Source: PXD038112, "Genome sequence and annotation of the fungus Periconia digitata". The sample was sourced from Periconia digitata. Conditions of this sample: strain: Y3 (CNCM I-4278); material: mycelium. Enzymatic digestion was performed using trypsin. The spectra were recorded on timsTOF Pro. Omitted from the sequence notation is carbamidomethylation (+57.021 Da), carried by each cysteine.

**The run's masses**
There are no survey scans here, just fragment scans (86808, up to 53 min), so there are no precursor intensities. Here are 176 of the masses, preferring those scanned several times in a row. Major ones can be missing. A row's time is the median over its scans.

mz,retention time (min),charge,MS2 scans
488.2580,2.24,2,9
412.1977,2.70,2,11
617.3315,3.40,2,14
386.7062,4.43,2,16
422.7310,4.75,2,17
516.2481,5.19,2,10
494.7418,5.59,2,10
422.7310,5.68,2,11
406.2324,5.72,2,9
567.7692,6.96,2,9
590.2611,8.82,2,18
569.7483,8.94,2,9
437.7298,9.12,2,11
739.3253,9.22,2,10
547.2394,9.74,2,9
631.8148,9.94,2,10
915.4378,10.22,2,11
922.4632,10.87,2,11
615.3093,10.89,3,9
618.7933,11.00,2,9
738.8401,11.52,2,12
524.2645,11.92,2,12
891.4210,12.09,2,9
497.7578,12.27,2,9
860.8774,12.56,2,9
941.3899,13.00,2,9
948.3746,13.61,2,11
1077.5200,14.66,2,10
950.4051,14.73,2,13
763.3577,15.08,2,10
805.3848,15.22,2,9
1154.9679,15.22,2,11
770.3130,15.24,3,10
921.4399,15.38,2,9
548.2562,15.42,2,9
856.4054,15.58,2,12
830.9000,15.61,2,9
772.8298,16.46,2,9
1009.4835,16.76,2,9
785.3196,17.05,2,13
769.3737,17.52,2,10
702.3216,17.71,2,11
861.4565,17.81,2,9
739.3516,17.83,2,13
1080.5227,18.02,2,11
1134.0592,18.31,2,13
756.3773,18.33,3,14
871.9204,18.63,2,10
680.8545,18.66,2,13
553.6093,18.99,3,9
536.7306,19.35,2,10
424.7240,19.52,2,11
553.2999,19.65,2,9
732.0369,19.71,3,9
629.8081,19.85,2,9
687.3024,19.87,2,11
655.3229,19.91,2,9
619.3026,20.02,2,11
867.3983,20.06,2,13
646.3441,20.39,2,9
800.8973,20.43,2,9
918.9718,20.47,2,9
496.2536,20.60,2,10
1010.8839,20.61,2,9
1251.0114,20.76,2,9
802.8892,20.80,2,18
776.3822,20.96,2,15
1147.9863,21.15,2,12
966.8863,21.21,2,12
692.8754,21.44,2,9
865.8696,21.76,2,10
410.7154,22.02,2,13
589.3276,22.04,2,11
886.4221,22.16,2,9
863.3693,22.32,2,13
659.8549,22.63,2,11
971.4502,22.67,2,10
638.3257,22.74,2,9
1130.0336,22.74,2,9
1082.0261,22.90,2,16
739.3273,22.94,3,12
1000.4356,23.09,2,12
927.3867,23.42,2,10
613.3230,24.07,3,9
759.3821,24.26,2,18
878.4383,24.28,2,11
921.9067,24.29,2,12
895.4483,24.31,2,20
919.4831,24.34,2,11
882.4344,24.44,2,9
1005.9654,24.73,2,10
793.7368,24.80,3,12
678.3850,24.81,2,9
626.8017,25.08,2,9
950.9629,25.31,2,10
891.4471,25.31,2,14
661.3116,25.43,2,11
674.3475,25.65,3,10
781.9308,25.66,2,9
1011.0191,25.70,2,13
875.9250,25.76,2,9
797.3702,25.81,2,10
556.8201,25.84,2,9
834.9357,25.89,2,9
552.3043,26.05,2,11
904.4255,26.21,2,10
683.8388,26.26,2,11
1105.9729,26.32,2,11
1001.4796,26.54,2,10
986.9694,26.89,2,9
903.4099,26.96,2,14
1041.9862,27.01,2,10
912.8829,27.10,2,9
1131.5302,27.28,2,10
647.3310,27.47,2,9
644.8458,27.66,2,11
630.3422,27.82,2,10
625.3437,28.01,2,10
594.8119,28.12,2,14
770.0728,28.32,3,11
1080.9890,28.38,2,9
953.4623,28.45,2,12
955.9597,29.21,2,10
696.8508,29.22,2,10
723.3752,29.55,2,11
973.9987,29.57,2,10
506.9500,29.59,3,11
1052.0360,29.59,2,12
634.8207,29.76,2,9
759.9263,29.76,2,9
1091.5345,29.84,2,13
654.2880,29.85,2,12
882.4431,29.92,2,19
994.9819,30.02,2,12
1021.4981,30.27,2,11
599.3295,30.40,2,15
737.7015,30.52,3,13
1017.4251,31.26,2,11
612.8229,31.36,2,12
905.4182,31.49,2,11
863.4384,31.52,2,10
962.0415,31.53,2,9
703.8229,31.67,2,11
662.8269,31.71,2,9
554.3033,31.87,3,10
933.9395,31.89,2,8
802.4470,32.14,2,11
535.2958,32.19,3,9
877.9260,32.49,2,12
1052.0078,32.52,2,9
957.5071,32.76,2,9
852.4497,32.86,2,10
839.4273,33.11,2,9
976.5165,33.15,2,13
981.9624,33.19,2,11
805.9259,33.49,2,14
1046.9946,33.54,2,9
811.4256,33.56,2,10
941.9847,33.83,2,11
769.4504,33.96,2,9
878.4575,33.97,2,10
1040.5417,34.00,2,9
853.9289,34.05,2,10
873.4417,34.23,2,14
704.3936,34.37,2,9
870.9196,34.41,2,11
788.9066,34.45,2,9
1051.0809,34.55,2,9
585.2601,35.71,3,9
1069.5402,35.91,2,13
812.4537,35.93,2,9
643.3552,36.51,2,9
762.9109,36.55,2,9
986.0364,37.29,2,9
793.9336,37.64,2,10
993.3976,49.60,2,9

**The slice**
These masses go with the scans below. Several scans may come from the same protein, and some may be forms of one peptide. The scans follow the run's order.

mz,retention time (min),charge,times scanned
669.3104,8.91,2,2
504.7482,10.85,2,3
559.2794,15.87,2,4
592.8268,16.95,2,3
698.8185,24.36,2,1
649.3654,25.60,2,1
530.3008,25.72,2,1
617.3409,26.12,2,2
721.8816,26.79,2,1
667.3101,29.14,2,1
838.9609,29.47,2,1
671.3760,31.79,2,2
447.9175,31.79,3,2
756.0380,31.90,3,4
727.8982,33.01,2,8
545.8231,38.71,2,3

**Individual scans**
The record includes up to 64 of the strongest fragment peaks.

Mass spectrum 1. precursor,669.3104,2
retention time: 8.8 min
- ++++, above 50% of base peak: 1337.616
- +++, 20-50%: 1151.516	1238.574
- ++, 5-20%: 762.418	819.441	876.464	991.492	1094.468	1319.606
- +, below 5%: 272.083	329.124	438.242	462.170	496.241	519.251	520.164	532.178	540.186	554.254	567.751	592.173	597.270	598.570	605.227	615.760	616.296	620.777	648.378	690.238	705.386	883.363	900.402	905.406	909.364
Candidate sequences: not identified

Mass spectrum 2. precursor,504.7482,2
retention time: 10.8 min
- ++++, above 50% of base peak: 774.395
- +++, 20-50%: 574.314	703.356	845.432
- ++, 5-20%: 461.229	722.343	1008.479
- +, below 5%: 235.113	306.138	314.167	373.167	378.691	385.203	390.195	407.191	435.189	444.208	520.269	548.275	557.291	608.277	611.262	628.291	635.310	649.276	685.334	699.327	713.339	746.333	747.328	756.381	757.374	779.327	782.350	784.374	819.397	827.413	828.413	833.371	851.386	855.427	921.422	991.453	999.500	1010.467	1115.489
Candidate sequences:
* YAAEIANEK (prob. 99%)
Labelled peaks: 306.138 (b3); 314.167 (int. AEI); 373.167 (y3-17); 378.691 (y7-18^2); 385.203 (int. AAEI); 390.195 (y3); 407.191 (a4); 435.189 (b4); 444.208 (y4-17); 461.229 (y4); 520.269 (a5); 548.275 (b5); 557.291 (y5-17); 574.314 (y5); 703.356 (y6); 756.381 (y7-18); 757.374 (y7-17); 774.395 (y7); 827.413 (y8-18); 828.413 (y8-17); 845.432 (y8)

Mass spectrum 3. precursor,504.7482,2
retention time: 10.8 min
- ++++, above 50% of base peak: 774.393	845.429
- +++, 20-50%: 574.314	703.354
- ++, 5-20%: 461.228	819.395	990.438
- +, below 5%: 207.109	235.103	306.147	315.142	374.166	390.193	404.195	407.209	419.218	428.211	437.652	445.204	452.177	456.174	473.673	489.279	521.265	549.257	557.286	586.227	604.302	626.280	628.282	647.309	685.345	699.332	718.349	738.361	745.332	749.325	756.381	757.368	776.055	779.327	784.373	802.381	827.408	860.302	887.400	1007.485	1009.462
The same precursor as scan 2 and at about the same time. The peaks in common include that scan's b3, y3, y4, y5, y6, y7 and y8.
Candidate sequences:
* YAAEIANEK (prob. 99%)
Labelled peaks: 207.109 (a2); 235.103 (b2); 306.147 (b3); 390.193 (y3); 428.211 (int. EIAN); 461.228 (y4); 557.286 (y5-17); 574.314 (y5); 685.345 (y6-18); 703.354 (y6); 756.381 (y7-18); 757.368 (y7-17); 774.393 (y7); 827.408 (y8-18); 845.429 (y8)

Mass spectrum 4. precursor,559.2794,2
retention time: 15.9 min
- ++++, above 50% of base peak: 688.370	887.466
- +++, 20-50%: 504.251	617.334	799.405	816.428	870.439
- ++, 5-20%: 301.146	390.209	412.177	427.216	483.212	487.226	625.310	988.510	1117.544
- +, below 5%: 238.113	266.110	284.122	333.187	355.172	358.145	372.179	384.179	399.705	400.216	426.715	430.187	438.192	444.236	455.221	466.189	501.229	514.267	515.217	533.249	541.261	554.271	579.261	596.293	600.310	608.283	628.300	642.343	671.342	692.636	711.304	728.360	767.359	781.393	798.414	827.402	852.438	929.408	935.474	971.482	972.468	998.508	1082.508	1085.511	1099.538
Candidate sequences:
* ETAQAINGWK (prob. 99%)
Labelled peaks: 284.122 (b3-18); 301.146 (int. TAQ); 333.187 (y2); 358.145 (int. NGW); 390.209 (y3); 412.177 (b4-18); 430.187 (b4); 444.236 (y8^2); 483.212 (b5-18); 487.226 (y4-17); 501.229 (b5); 504.251 (y4); 596.293 (b6-18); 600.310 (y5-17); 617.334 (y5); 671.342 (y6-17); 688.370 (y6); 767.359 (b8-18); 799.405 (y7-17); 816.428 (y7); 870.439 (y8-17); 887.466 (y8); 971.482 (y9-17); 988.510 (y9); 1117.544 (precursor)

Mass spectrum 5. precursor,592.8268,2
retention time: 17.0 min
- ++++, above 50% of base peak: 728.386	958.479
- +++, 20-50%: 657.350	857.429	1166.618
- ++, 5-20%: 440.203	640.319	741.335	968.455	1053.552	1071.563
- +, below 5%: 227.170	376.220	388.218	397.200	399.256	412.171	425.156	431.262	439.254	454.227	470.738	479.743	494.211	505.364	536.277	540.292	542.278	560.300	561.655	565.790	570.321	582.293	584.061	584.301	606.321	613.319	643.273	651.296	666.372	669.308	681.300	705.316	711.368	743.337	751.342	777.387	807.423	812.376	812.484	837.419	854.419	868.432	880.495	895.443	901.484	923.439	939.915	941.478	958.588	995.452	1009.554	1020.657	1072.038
Candidate sequences:
* ILTEAPENVAK (prob. 99%)
Labelled peaks: 227.170 (b2); 431.262 (y4); 439.254 (b4-18); 470.738 (y9-18^2); 479.743 (y9^2); 536.277 (y10^2); 560.300 (y5); 640.319 (y6-17); 657.350 (y6); 711.368 (y7-17); 728.386 (y7); 857.429 (y8); 868.432 (b8); 958.479 (y9); 1053.552 (y10-18); 1071.563 (y10)

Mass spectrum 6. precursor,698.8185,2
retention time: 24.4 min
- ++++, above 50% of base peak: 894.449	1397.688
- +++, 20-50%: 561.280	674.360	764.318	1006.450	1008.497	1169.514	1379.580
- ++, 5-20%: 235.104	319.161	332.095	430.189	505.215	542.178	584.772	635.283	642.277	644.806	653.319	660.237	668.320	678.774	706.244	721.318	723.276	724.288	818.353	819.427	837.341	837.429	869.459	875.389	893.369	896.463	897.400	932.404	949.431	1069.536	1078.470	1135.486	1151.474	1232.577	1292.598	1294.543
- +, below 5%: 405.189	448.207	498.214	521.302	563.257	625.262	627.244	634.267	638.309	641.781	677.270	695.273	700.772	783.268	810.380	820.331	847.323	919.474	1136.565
Candidate sequences:
* LDCNGYLLEDGK (prob. 99%)
Labelled peaks: 319.161 (y3); 430.189 (y4-18); 448.207 (y4); 561.280 (y5); 584.772 (y10^2); 642.277 (y11^2); 674.360 (y6); 695.273 (a6); 706.244 (b6-17); 723.276 (b6); 818.353 (b7-18); 819.427 (y7-18); 837.429 (y7); 894.449 (y8); 932.404 (b8-17); 949.431 (b8); 1008.497 (y9); 1078.470 (b9); 1151.474 (y10-17)
Further peaks fit a co-eluting peptide: DFELEETEEEK (2+, m/z 699.30): 634.267 (b5); 635.283 (y5); 893.369 (y7); 1006.450 (y8); 1135.486 (y9)

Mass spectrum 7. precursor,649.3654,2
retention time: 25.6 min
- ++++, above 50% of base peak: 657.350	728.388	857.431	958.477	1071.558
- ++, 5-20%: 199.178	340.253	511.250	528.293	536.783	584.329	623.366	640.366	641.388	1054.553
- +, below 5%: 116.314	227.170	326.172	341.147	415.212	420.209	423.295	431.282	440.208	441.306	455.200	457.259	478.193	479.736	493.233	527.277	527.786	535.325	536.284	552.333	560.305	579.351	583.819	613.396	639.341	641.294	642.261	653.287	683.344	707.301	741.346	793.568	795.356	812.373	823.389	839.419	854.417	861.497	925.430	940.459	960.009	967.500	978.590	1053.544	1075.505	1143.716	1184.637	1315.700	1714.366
Relative to scan 5, this peptide measures about 113.08 Da heavier. Recurring here: that scan's y5, y6, y7, y8, y9, y9^2, y10 and y10^2.
Candidate sequences:
* LILTEAPENVAK (prob. 99%)
Labelled peaks: 199.178 (a2); 227.170 (b2); 340.253 (b3); 420.209 (y8-18^2); 423.295 (b4-18); 440.208 (int. PENV); 441.306 (b4); 457.259 (int. ILTE); 479.736 (y9^2); 511.250 (int. PENVA); 527.277 (y10-18^2); 536.284 (y10^2); 552.333 (b5-18); 560.305 (y5); 583.819 (y11-18^2); 623.366 (b6-18); 639.341 (y6-18); 640.366 (precursor-18^2); 641.388 (b6); 657.350 (y6); 728.388 (y7); 839.419 (y8-18); 857.431 (y8); 940.459 (y9-18); 958.477 (y9); 1053.544 (y10-18); 1071.558 (y10); 1184.637 (y11)

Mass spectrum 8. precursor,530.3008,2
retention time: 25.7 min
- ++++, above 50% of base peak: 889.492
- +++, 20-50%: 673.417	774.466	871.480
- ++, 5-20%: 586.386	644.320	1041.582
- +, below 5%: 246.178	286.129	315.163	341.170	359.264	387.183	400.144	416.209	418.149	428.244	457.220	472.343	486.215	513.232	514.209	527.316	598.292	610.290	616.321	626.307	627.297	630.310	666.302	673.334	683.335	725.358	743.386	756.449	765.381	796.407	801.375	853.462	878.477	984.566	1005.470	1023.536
Candidate sequences:
* GLDTSNLIVK (prob. 99%)
Labelled peaks: 246.178 (y2); 315.163 (int. SNL); 359.264 (y3); 387.183 (b4); 416.209 (int. TSNL); 418.149 (int. DTSN); 428.244 (int. SNLI); 472.343 (y4); 586.386 (y5); 673.417 (y6); 683.335 (b7-18); 756.449 (y7-18); 774.466 (y7); 796.407 (b8-18); 871.480 (y8-18); 889.492 (y8); 984.566 (y9-18)

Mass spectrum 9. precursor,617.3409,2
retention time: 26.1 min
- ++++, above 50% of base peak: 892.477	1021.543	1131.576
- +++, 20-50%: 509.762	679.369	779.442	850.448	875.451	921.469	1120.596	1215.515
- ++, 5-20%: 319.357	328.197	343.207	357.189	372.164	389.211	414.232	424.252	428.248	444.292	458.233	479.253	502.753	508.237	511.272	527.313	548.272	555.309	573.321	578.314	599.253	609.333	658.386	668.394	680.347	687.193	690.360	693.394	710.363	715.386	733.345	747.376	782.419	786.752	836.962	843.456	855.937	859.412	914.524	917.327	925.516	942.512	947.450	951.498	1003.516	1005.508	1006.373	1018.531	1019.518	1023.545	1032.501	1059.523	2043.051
Candidate sequences:
* IVENVISGQFK (prob. 99%)
Labelled peaks: 414.232 (int. NVIS); 479.253 (y4); 502.753 (y9-17^2); 511.272 (y9^2); 527.313 (a5); 548.272 (y5-18); 555.309 (b5); 668.394 (b6); 679.369 (y6); 875.451 (y8-17); 892.477 (y8); 1003.516 (y9-18); 1021.543 (y9); 1120.596 (y10)

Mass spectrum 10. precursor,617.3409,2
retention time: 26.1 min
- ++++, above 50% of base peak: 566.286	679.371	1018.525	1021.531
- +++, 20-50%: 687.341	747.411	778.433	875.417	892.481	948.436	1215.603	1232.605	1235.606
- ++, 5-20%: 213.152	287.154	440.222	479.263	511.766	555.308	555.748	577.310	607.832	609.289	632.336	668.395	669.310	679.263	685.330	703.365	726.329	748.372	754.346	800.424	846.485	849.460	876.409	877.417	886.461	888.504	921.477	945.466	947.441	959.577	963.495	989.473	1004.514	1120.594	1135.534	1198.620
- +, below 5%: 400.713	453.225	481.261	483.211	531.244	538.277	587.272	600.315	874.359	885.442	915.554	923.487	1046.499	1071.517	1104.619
The same precursor as scan 9 and at about the same time. Recurring here: that scan's b5, b6, y4, y6, y8, y9 and y10.
Candidate sequences:
* IVENVISGQFK (prob. 99%)
Labelled peaks: 479.263 (y4); 538.277 (b5-17); 555.308 (b5); 566.286 (y5); 668.395 (b6); 679.371 (y6); 778.433 (y7); 892.481 (y8); 923.487 (b9-17); 1004.514 (y9-17); 1021.531 (y9); 1120.594 (y10)

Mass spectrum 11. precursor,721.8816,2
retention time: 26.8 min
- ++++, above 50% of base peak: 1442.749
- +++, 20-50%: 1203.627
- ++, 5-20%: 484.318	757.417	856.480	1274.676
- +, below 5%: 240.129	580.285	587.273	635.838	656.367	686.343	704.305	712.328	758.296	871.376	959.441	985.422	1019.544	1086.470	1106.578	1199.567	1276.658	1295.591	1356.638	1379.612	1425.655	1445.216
Candidate sequences:
* PAAPSYVTGDPVLR (prob. 99%)
Labelled peaks: 240.129 (b3); 484.318 (y4); 587.273 (b6); 656.367 (y6); 686.343 (b7); 757.417 (y7); 856.480 (y8); 959.441 (b10); 1019.544 (y9); 1106.578 (y10); 1203.627 (y11); 1274.676 (y12); 1442.749 (precursor)

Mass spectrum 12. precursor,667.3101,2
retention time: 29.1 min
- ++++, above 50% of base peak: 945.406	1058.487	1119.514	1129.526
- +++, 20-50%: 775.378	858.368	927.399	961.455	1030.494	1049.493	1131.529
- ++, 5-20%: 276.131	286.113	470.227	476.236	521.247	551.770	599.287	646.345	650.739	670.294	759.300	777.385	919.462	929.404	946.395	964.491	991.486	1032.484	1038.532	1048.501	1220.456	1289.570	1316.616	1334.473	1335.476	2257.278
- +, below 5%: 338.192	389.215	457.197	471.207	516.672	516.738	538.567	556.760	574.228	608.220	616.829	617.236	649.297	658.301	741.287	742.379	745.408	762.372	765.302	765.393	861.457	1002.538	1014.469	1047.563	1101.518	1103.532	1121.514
Candidate sequences:
* DVASWEDVEGVK (prob. 85%)
Labelled peaks: 646.345 (y6); 658.301 (precursor-18^2); 670.294 (b6-18); 775.378 (y7); 961.455 (y8); 1030.494 (y9-18); 1048.501 (y9); 1101.518 (y10-18); 1119.514 (y10)

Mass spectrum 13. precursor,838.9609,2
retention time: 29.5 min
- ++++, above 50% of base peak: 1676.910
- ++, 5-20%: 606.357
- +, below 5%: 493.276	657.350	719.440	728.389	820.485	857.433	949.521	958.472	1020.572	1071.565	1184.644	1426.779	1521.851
Relative to scan 7, this peptide measures about 379.19 Da heavier. Recurring here: that scan's y6, y7, y8, y9, y10 and y11. Shifted by that mass: that scan's b2 to 606.357 (b5 here), b3 to 719.440 (b6 here), b4 to 820.485 (b7 here), b6 to 1020.572 (b9 here).
Candidate sequences:
* HIELILTEAPENVAK (prob. 99%)
Labelled peaks: 493.276 (b4); 606.357 (b5); 657.350 (y6); 719.440 (b6); 728.389 (y7); 820.485 (b7); 857.433 (y8); 949.521 (b8); 958.472 (y9); 1020.572 (b9); 1071.565 (y10); 1184.644 (y11); 1426.779 (y13); 1521.851 (y14-18); 1676.910 (precursor)

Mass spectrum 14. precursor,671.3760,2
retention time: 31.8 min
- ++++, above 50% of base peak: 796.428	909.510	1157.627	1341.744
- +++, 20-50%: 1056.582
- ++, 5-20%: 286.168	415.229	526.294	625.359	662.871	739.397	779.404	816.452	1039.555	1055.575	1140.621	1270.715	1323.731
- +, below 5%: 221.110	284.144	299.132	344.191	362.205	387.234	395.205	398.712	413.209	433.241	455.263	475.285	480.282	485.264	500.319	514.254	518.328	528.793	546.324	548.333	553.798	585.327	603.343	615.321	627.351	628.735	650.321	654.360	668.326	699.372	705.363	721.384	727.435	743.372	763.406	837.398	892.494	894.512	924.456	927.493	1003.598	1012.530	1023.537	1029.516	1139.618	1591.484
Candidate sequences:
* ALTFLGNVLEHK (prob. 99%)
Labelled peaks: 344.191 (int. LTF-18); 362.205 (int. LTF); 395.205 (y3-18); 398.712 (y7^2); 413.209 (y3); 415.229 (b4-18); 433.241 (b4); 455.263 (y8^2); 475.285 (int. LTFL); 518.328 (a5); 526.294 (y4); 528.793 (y9^2); 546.324 (b5); 585.327 (b6-18); 603.343 (b6); 625.359 (y5); 627.351 (y11-17^2); 662.871 (precursor-17^2); 699.372 (b7-18); 721.384 (y6-18); 739.397 (y6); 779.404 (y7-17); 796.428 (y7); 816.452 (b8); 892.494 (y8-17); 909.510 (y8); 1039.555 (y9-17); 1056.582 (y9); 1139.618 (y10-18); 1140.621 (y10-17); 1157.627 (y10); 1270.715 (y11); 1341.744 (precursor)

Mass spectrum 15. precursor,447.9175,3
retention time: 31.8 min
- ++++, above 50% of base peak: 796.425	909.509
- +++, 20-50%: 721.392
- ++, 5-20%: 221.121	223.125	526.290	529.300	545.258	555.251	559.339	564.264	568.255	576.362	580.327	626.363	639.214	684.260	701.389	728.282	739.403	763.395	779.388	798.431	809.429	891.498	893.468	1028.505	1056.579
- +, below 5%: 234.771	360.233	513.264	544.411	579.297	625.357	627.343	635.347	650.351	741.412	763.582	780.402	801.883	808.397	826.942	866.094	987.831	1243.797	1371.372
The same neutral mass as scan 14, at another charge and at about the same time. Recurring here: scan 14's y4, y5, y6, y7, y8 and y9.
Candidate sequences:
* ALTFLGNVLEHK (prob. 99%)
Labelled peaks: 526.290 (y4); 625.357 (y5); 627.343 (y11-17^2); 721.392 (y6-18); 739.403 (y6); 779.388 (y7-17); 796.425 (y7); 798.431 (b8-18); 891.498 (y8-18); 909.509 (y8); 1056.579 (y9)

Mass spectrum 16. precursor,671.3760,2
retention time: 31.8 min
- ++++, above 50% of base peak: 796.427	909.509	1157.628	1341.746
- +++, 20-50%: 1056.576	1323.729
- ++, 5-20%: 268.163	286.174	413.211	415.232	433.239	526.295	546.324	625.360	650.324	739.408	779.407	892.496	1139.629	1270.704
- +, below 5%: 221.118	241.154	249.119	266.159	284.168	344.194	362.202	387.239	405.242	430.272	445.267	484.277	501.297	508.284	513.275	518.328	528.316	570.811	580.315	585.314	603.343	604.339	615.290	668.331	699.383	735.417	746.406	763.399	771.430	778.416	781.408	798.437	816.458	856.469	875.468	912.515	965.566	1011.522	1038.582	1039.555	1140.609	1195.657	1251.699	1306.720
Same precursor as scan 14 and at about the same time. The peaks in common include scan 14's y4, y5, y6, y7, y8, y9, y10 and y11.
Candidate sequences:
* ALTFLGNVLEHK (prob. 99%)
Labelled peaks: 266.159 (y2-18); 268.163 (b3-18); 284.168 (y2); 286.174 (b3); 344.194 (int. LTF-18); 362.202 (int. LTF); 413.211 (y3); 415.232 (b4-18); 433.239 (b4); 508.284 (y4-18); 518.328 (a5); 526.295 (y4); 528.316 (b5-18); 546.324 (b5); 570.811 (y10-17^2); 603.343 (b6); 625.360 (y5); 699.383 (b7-18); 739.408 (y6); 778.416 (y7-18); 779.407 (y7-17); 796.427 (y7); 798.437 (b8-18); 816.458 (b8); 892.496 (y8-17); 909.509 (y8); 912.515 (b9-17); 1038.582 (y9-18); 1039.555 (y9-17); 1056.576 (y9); 1139.629 (y10-18); 1140.609 (y10-17); 1157.628 (y10); 1195.657 (b11); 1270.704 (y11); 1341.746 (precursor)

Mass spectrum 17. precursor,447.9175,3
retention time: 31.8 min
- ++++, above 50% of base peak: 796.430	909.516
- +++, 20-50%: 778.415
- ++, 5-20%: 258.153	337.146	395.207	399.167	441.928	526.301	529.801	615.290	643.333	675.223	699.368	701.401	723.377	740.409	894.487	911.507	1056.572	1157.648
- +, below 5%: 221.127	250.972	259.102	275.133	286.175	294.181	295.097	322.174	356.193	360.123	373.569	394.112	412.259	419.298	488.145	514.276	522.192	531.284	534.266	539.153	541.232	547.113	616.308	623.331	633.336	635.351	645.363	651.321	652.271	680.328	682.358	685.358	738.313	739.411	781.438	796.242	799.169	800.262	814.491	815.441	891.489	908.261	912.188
Same precursor as scan 15 and at about the same time. Shared peaks include scan 15's y4, y6, y7, y8 and y9.
Candidate sequences:
* ALTFLGNVLEHK (prob. 99%)
Labelled peaks: 286.175 (b3); 395.207 (y3-18); 526.301 (y4); 739.411 (y6); 778.415 (y7-18); 796.430 (y7); 891.489 (y8-18); 909.516 (y8); 1056.572 (y9); 1157.648 (y10)

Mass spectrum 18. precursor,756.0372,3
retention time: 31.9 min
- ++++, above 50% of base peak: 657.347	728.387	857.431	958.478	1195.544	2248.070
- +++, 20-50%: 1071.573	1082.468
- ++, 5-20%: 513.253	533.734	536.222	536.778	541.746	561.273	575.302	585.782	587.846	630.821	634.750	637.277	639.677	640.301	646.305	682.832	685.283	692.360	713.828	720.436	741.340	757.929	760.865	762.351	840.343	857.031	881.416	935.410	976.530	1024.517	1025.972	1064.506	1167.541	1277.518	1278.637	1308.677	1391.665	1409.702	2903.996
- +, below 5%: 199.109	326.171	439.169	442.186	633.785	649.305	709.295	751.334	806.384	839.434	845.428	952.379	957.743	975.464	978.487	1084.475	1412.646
Relative to scan 13, this peptide measures about 589.18 Da heavier. Shared peaks include that scan's y6, y7, y8, y9 and y10. Moved by the same mass: that scan's b4 to 1082.468 (b9 here), b5 to 1195.544 (b10 here).
Candidate sequences:
* MSNPCHIELILTEAPENVAK (prob. 90%)
Labelled peaks: 541.746 (b9^2); 646.305 (b11-17^2); 657.347 (y6); 728.387 (y7); 760.865 (b13-18^2); 839.434 (y8-18); 840.343 (b7); 857.431 (y8); 952.379 (b8-17); 958.478 (y9); 975.464 (b17^2); 1024.517 (y18^2); 1071.573 (y10); 1082.468 (b9); 1195.544 (b10); 1391.665 (b12-18); 1409.702 (b12)

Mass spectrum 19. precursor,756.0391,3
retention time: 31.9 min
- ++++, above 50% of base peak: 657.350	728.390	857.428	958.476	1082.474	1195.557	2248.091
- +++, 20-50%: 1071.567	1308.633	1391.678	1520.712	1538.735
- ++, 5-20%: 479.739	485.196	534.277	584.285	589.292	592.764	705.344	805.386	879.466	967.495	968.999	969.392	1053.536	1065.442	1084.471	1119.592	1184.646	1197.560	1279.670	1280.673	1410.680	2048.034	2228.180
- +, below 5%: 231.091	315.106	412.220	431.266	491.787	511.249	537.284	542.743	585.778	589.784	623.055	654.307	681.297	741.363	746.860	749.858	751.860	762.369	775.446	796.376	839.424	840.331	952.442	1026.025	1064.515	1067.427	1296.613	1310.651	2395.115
The same precursor as scan 18 and at about the same time. Recurring here: that scan's b7, b9, b10, y6, y7, y8, y9 and y10.
Candidate sequences:
* MSNPCHIELILTEAPENVAK (prob. 99%)
Labelled peaks: 315.106 (b3-18); 431.266 (y4); 479.739 (y9^2); 485.196 (b8^2); 511.249 (int. PENVA); 657.350 (y6); 705.344 (b12^2); 728.390 (y7); 796.376 (b14-18^2); 805.386 (b14^2); 839.424 (y8-18); 840.331 (b7); 857.428 (y8); 958.476 (y9); 967.495 (y17^2); 969.392 (b8); 1053.536 (y10-18); 1065.442 (b9-17); 1071.567 (y10); 1082.474 (b9); 1184.646 (y11); 1195.557 (b10); 1308.633 (b11); 1391.678 (b12-18); 1520.712 (b13-18); 1538.735 (b13); 2048.034 (y18)

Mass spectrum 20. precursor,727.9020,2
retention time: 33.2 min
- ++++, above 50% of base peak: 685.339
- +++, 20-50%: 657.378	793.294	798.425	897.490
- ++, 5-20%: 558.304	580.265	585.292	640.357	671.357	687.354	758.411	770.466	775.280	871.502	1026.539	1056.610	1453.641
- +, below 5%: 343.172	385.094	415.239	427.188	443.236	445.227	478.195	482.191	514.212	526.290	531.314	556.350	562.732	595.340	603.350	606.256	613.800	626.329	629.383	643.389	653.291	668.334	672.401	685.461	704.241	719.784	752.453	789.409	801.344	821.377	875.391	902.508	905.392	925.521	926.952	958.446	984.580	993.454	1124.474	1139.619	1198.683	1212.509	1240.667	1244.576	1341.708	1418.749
Candidate sequences:
* ITTLEVLPPAMGGR (prob. 99%)
Labelled peaks: 343.172 (y7^2); 445.227 (int. TTLE); 558.304 (b5); 629.383 (a6); 657.378 (b6); 671.357 (y13^2); 685.339 (y7); 752.453 (b7-18); 770.466 (b7); 798.425 (y8); 897.490 (y9); 1026.539 (y10); 1139.619 (y11); 1240.667 (y12); 1341.708 (y13)

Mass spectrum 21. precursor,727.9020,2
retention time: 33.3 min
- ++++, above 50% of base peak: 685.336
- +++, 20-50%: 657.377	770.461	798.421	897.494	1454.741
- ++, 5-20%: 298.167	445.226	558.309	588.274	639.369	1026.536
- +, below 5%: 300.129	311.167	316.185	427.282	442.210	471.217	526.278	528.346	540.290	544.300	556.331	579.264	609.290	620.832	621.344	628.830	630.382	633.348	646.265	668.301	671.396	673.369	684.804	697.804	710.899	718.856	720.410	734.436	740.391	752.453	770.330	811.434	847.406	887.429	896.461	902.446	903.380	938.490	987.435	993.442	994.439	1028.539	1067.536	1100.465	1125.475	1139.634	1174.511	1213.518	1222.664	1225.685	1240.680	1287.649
The same precursor as scan 20 and at about the same time. Recurring here: scan 20's b6, b7, y7, y8, y9, y10, y11 and y12.
Candidate sequences:
* ITTLEVLPPAMGGR (prob. 90%)
Labelled peaks: 316.185 (b3); 445.226 (int. TTLE); 558.309 (b5); 620.832 (y12^2); 639.369 (b6-18); 657.377 (b6); 685.336 (y7); 752.453 (b7-18); 770.461 (b7); 798.421 (y8); 897.494 (y9); 1026.536 (y10); 1139.634 (y11); 1222.664 (y12-18); 1240.680 (y12)

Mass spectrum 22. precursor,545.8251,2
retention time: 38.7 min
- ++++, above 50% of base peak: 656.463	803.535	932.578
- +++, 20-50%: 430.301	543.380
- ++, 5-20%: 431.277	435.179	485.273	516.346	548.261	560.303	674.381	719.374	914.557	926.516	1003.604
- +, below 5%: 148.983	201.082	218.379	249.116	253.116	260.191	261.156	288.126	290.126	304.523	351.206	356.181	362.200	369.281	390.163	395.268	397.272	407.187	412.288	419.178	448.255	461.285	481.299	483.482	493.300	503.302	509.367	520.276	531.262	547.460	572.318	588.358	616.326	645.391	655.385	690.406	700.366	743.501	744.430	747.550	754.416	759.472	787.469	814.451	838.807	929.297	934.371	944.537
Candidate sequences:
* SAEFLLGLLK (prob. 99%)
Labelled peaks: 260.191 (y2); 261.156 (int. FL); 407.187 (a4); 412.288 (y4-18); 430.301 (y4); 435.179 (b4); 493.300 (y9-18^2); 543.380 (y5); 548.261 (b5); 656.463 (y6); 700.366 (b7-18); 803.535 (y7); 914.557 (y8-18); 926.516 (b9-18); 932.578 (y8); 944.537 (b9); 1003.604 (y9)

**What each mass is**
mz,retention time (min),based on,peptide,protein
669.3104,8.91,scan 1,unknown,-
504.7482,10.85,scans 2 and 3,YAAEIANEK,Large ribosomal subunit protein uL22 (A0A9W4UIG9)
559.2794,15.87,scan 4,ETAQAINGWK,Large ribosomal subunit protein uL22 (A0A9W4UIG9)
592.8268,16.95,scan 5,ILTEAPENVAK,Large ribosomal subunit protein uL22 (A0A9W4UIG9)
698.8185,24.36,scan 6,LDCNGYLLEDGK,Uncharacterized protein (A0A9W4UHH7)
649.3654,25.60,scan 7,LILTEAPENVAK,Large ribosomal subunit protein uL22 (A0A9W4UIG9)
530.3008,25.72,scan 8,GLDTSNLIVK,Large ribosomal subunit protein uL22 (A0A9W4UIG9)
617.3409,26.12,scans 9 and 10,IVENVISGQFK,Uncharacterized protein (A0A9W4US06)
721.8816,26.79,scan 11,PAAPSYVTGDPVLR,Uncharacterized protein (A0A9W4UHH7)
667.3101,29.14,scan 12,DVASWEDVEGVK,Uncharacterized protein (A0A9W4US06)
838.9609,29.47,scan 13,HIELILTEAPENVAK,Large ribosomal subunit protein uL22 (A0A9W4UIG9)
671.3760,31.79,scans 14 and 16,ALTFLGNVLEHK,Large ribosomal subunit protein uL22 (A0A9W4UIG9)
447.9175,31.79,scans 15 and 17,ALTFLGNVLEHK,Large ribosomal subunit protein uL22 (A0A9W4UIG9)
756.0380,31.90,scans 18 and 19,MSNPCHIELILTEAPENVAK,Large ribosomal subunit protein uL22 (A0A9W4UIG9)
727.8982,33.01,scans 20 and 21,ITTLEVLPPAMGGR,Uncharacterized protein (A0A9W4UHH7)
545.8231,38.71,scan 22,SAEFLLGLLK,Large ribosomal subunit protein uL22 (A0A9W4UIG9)

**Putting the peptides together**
- Scans 2, 3, 4, 5, 7, 8, 13, 14, 15, 16, 17, 18, 19 and 22: 9 peptides of Large ribosomal subunit protein uL22 (PDIGIT_LOCUS9405, A0A9W4UIG9). These scans cover residues 4-12, 30-39, 43-54, 86-95, 105-114 and 139-158 of its 183 residues.
- Scans 6, 11, 20 and 21: 3 peptides of Uncharacterized protein (PDIGIT_LOCUS9160, A0A9W4UHH7). These scans cover residues 70-83, 162-175 and 277-288 of its 298 residues.
- Scans 9, 10 and 12: 2 peptides of Uncharacterized protein (PDIGIT_LOCUS14276, A0A9W4US06). These scans cover residues 98-108 and 486-497 of its 552 residues.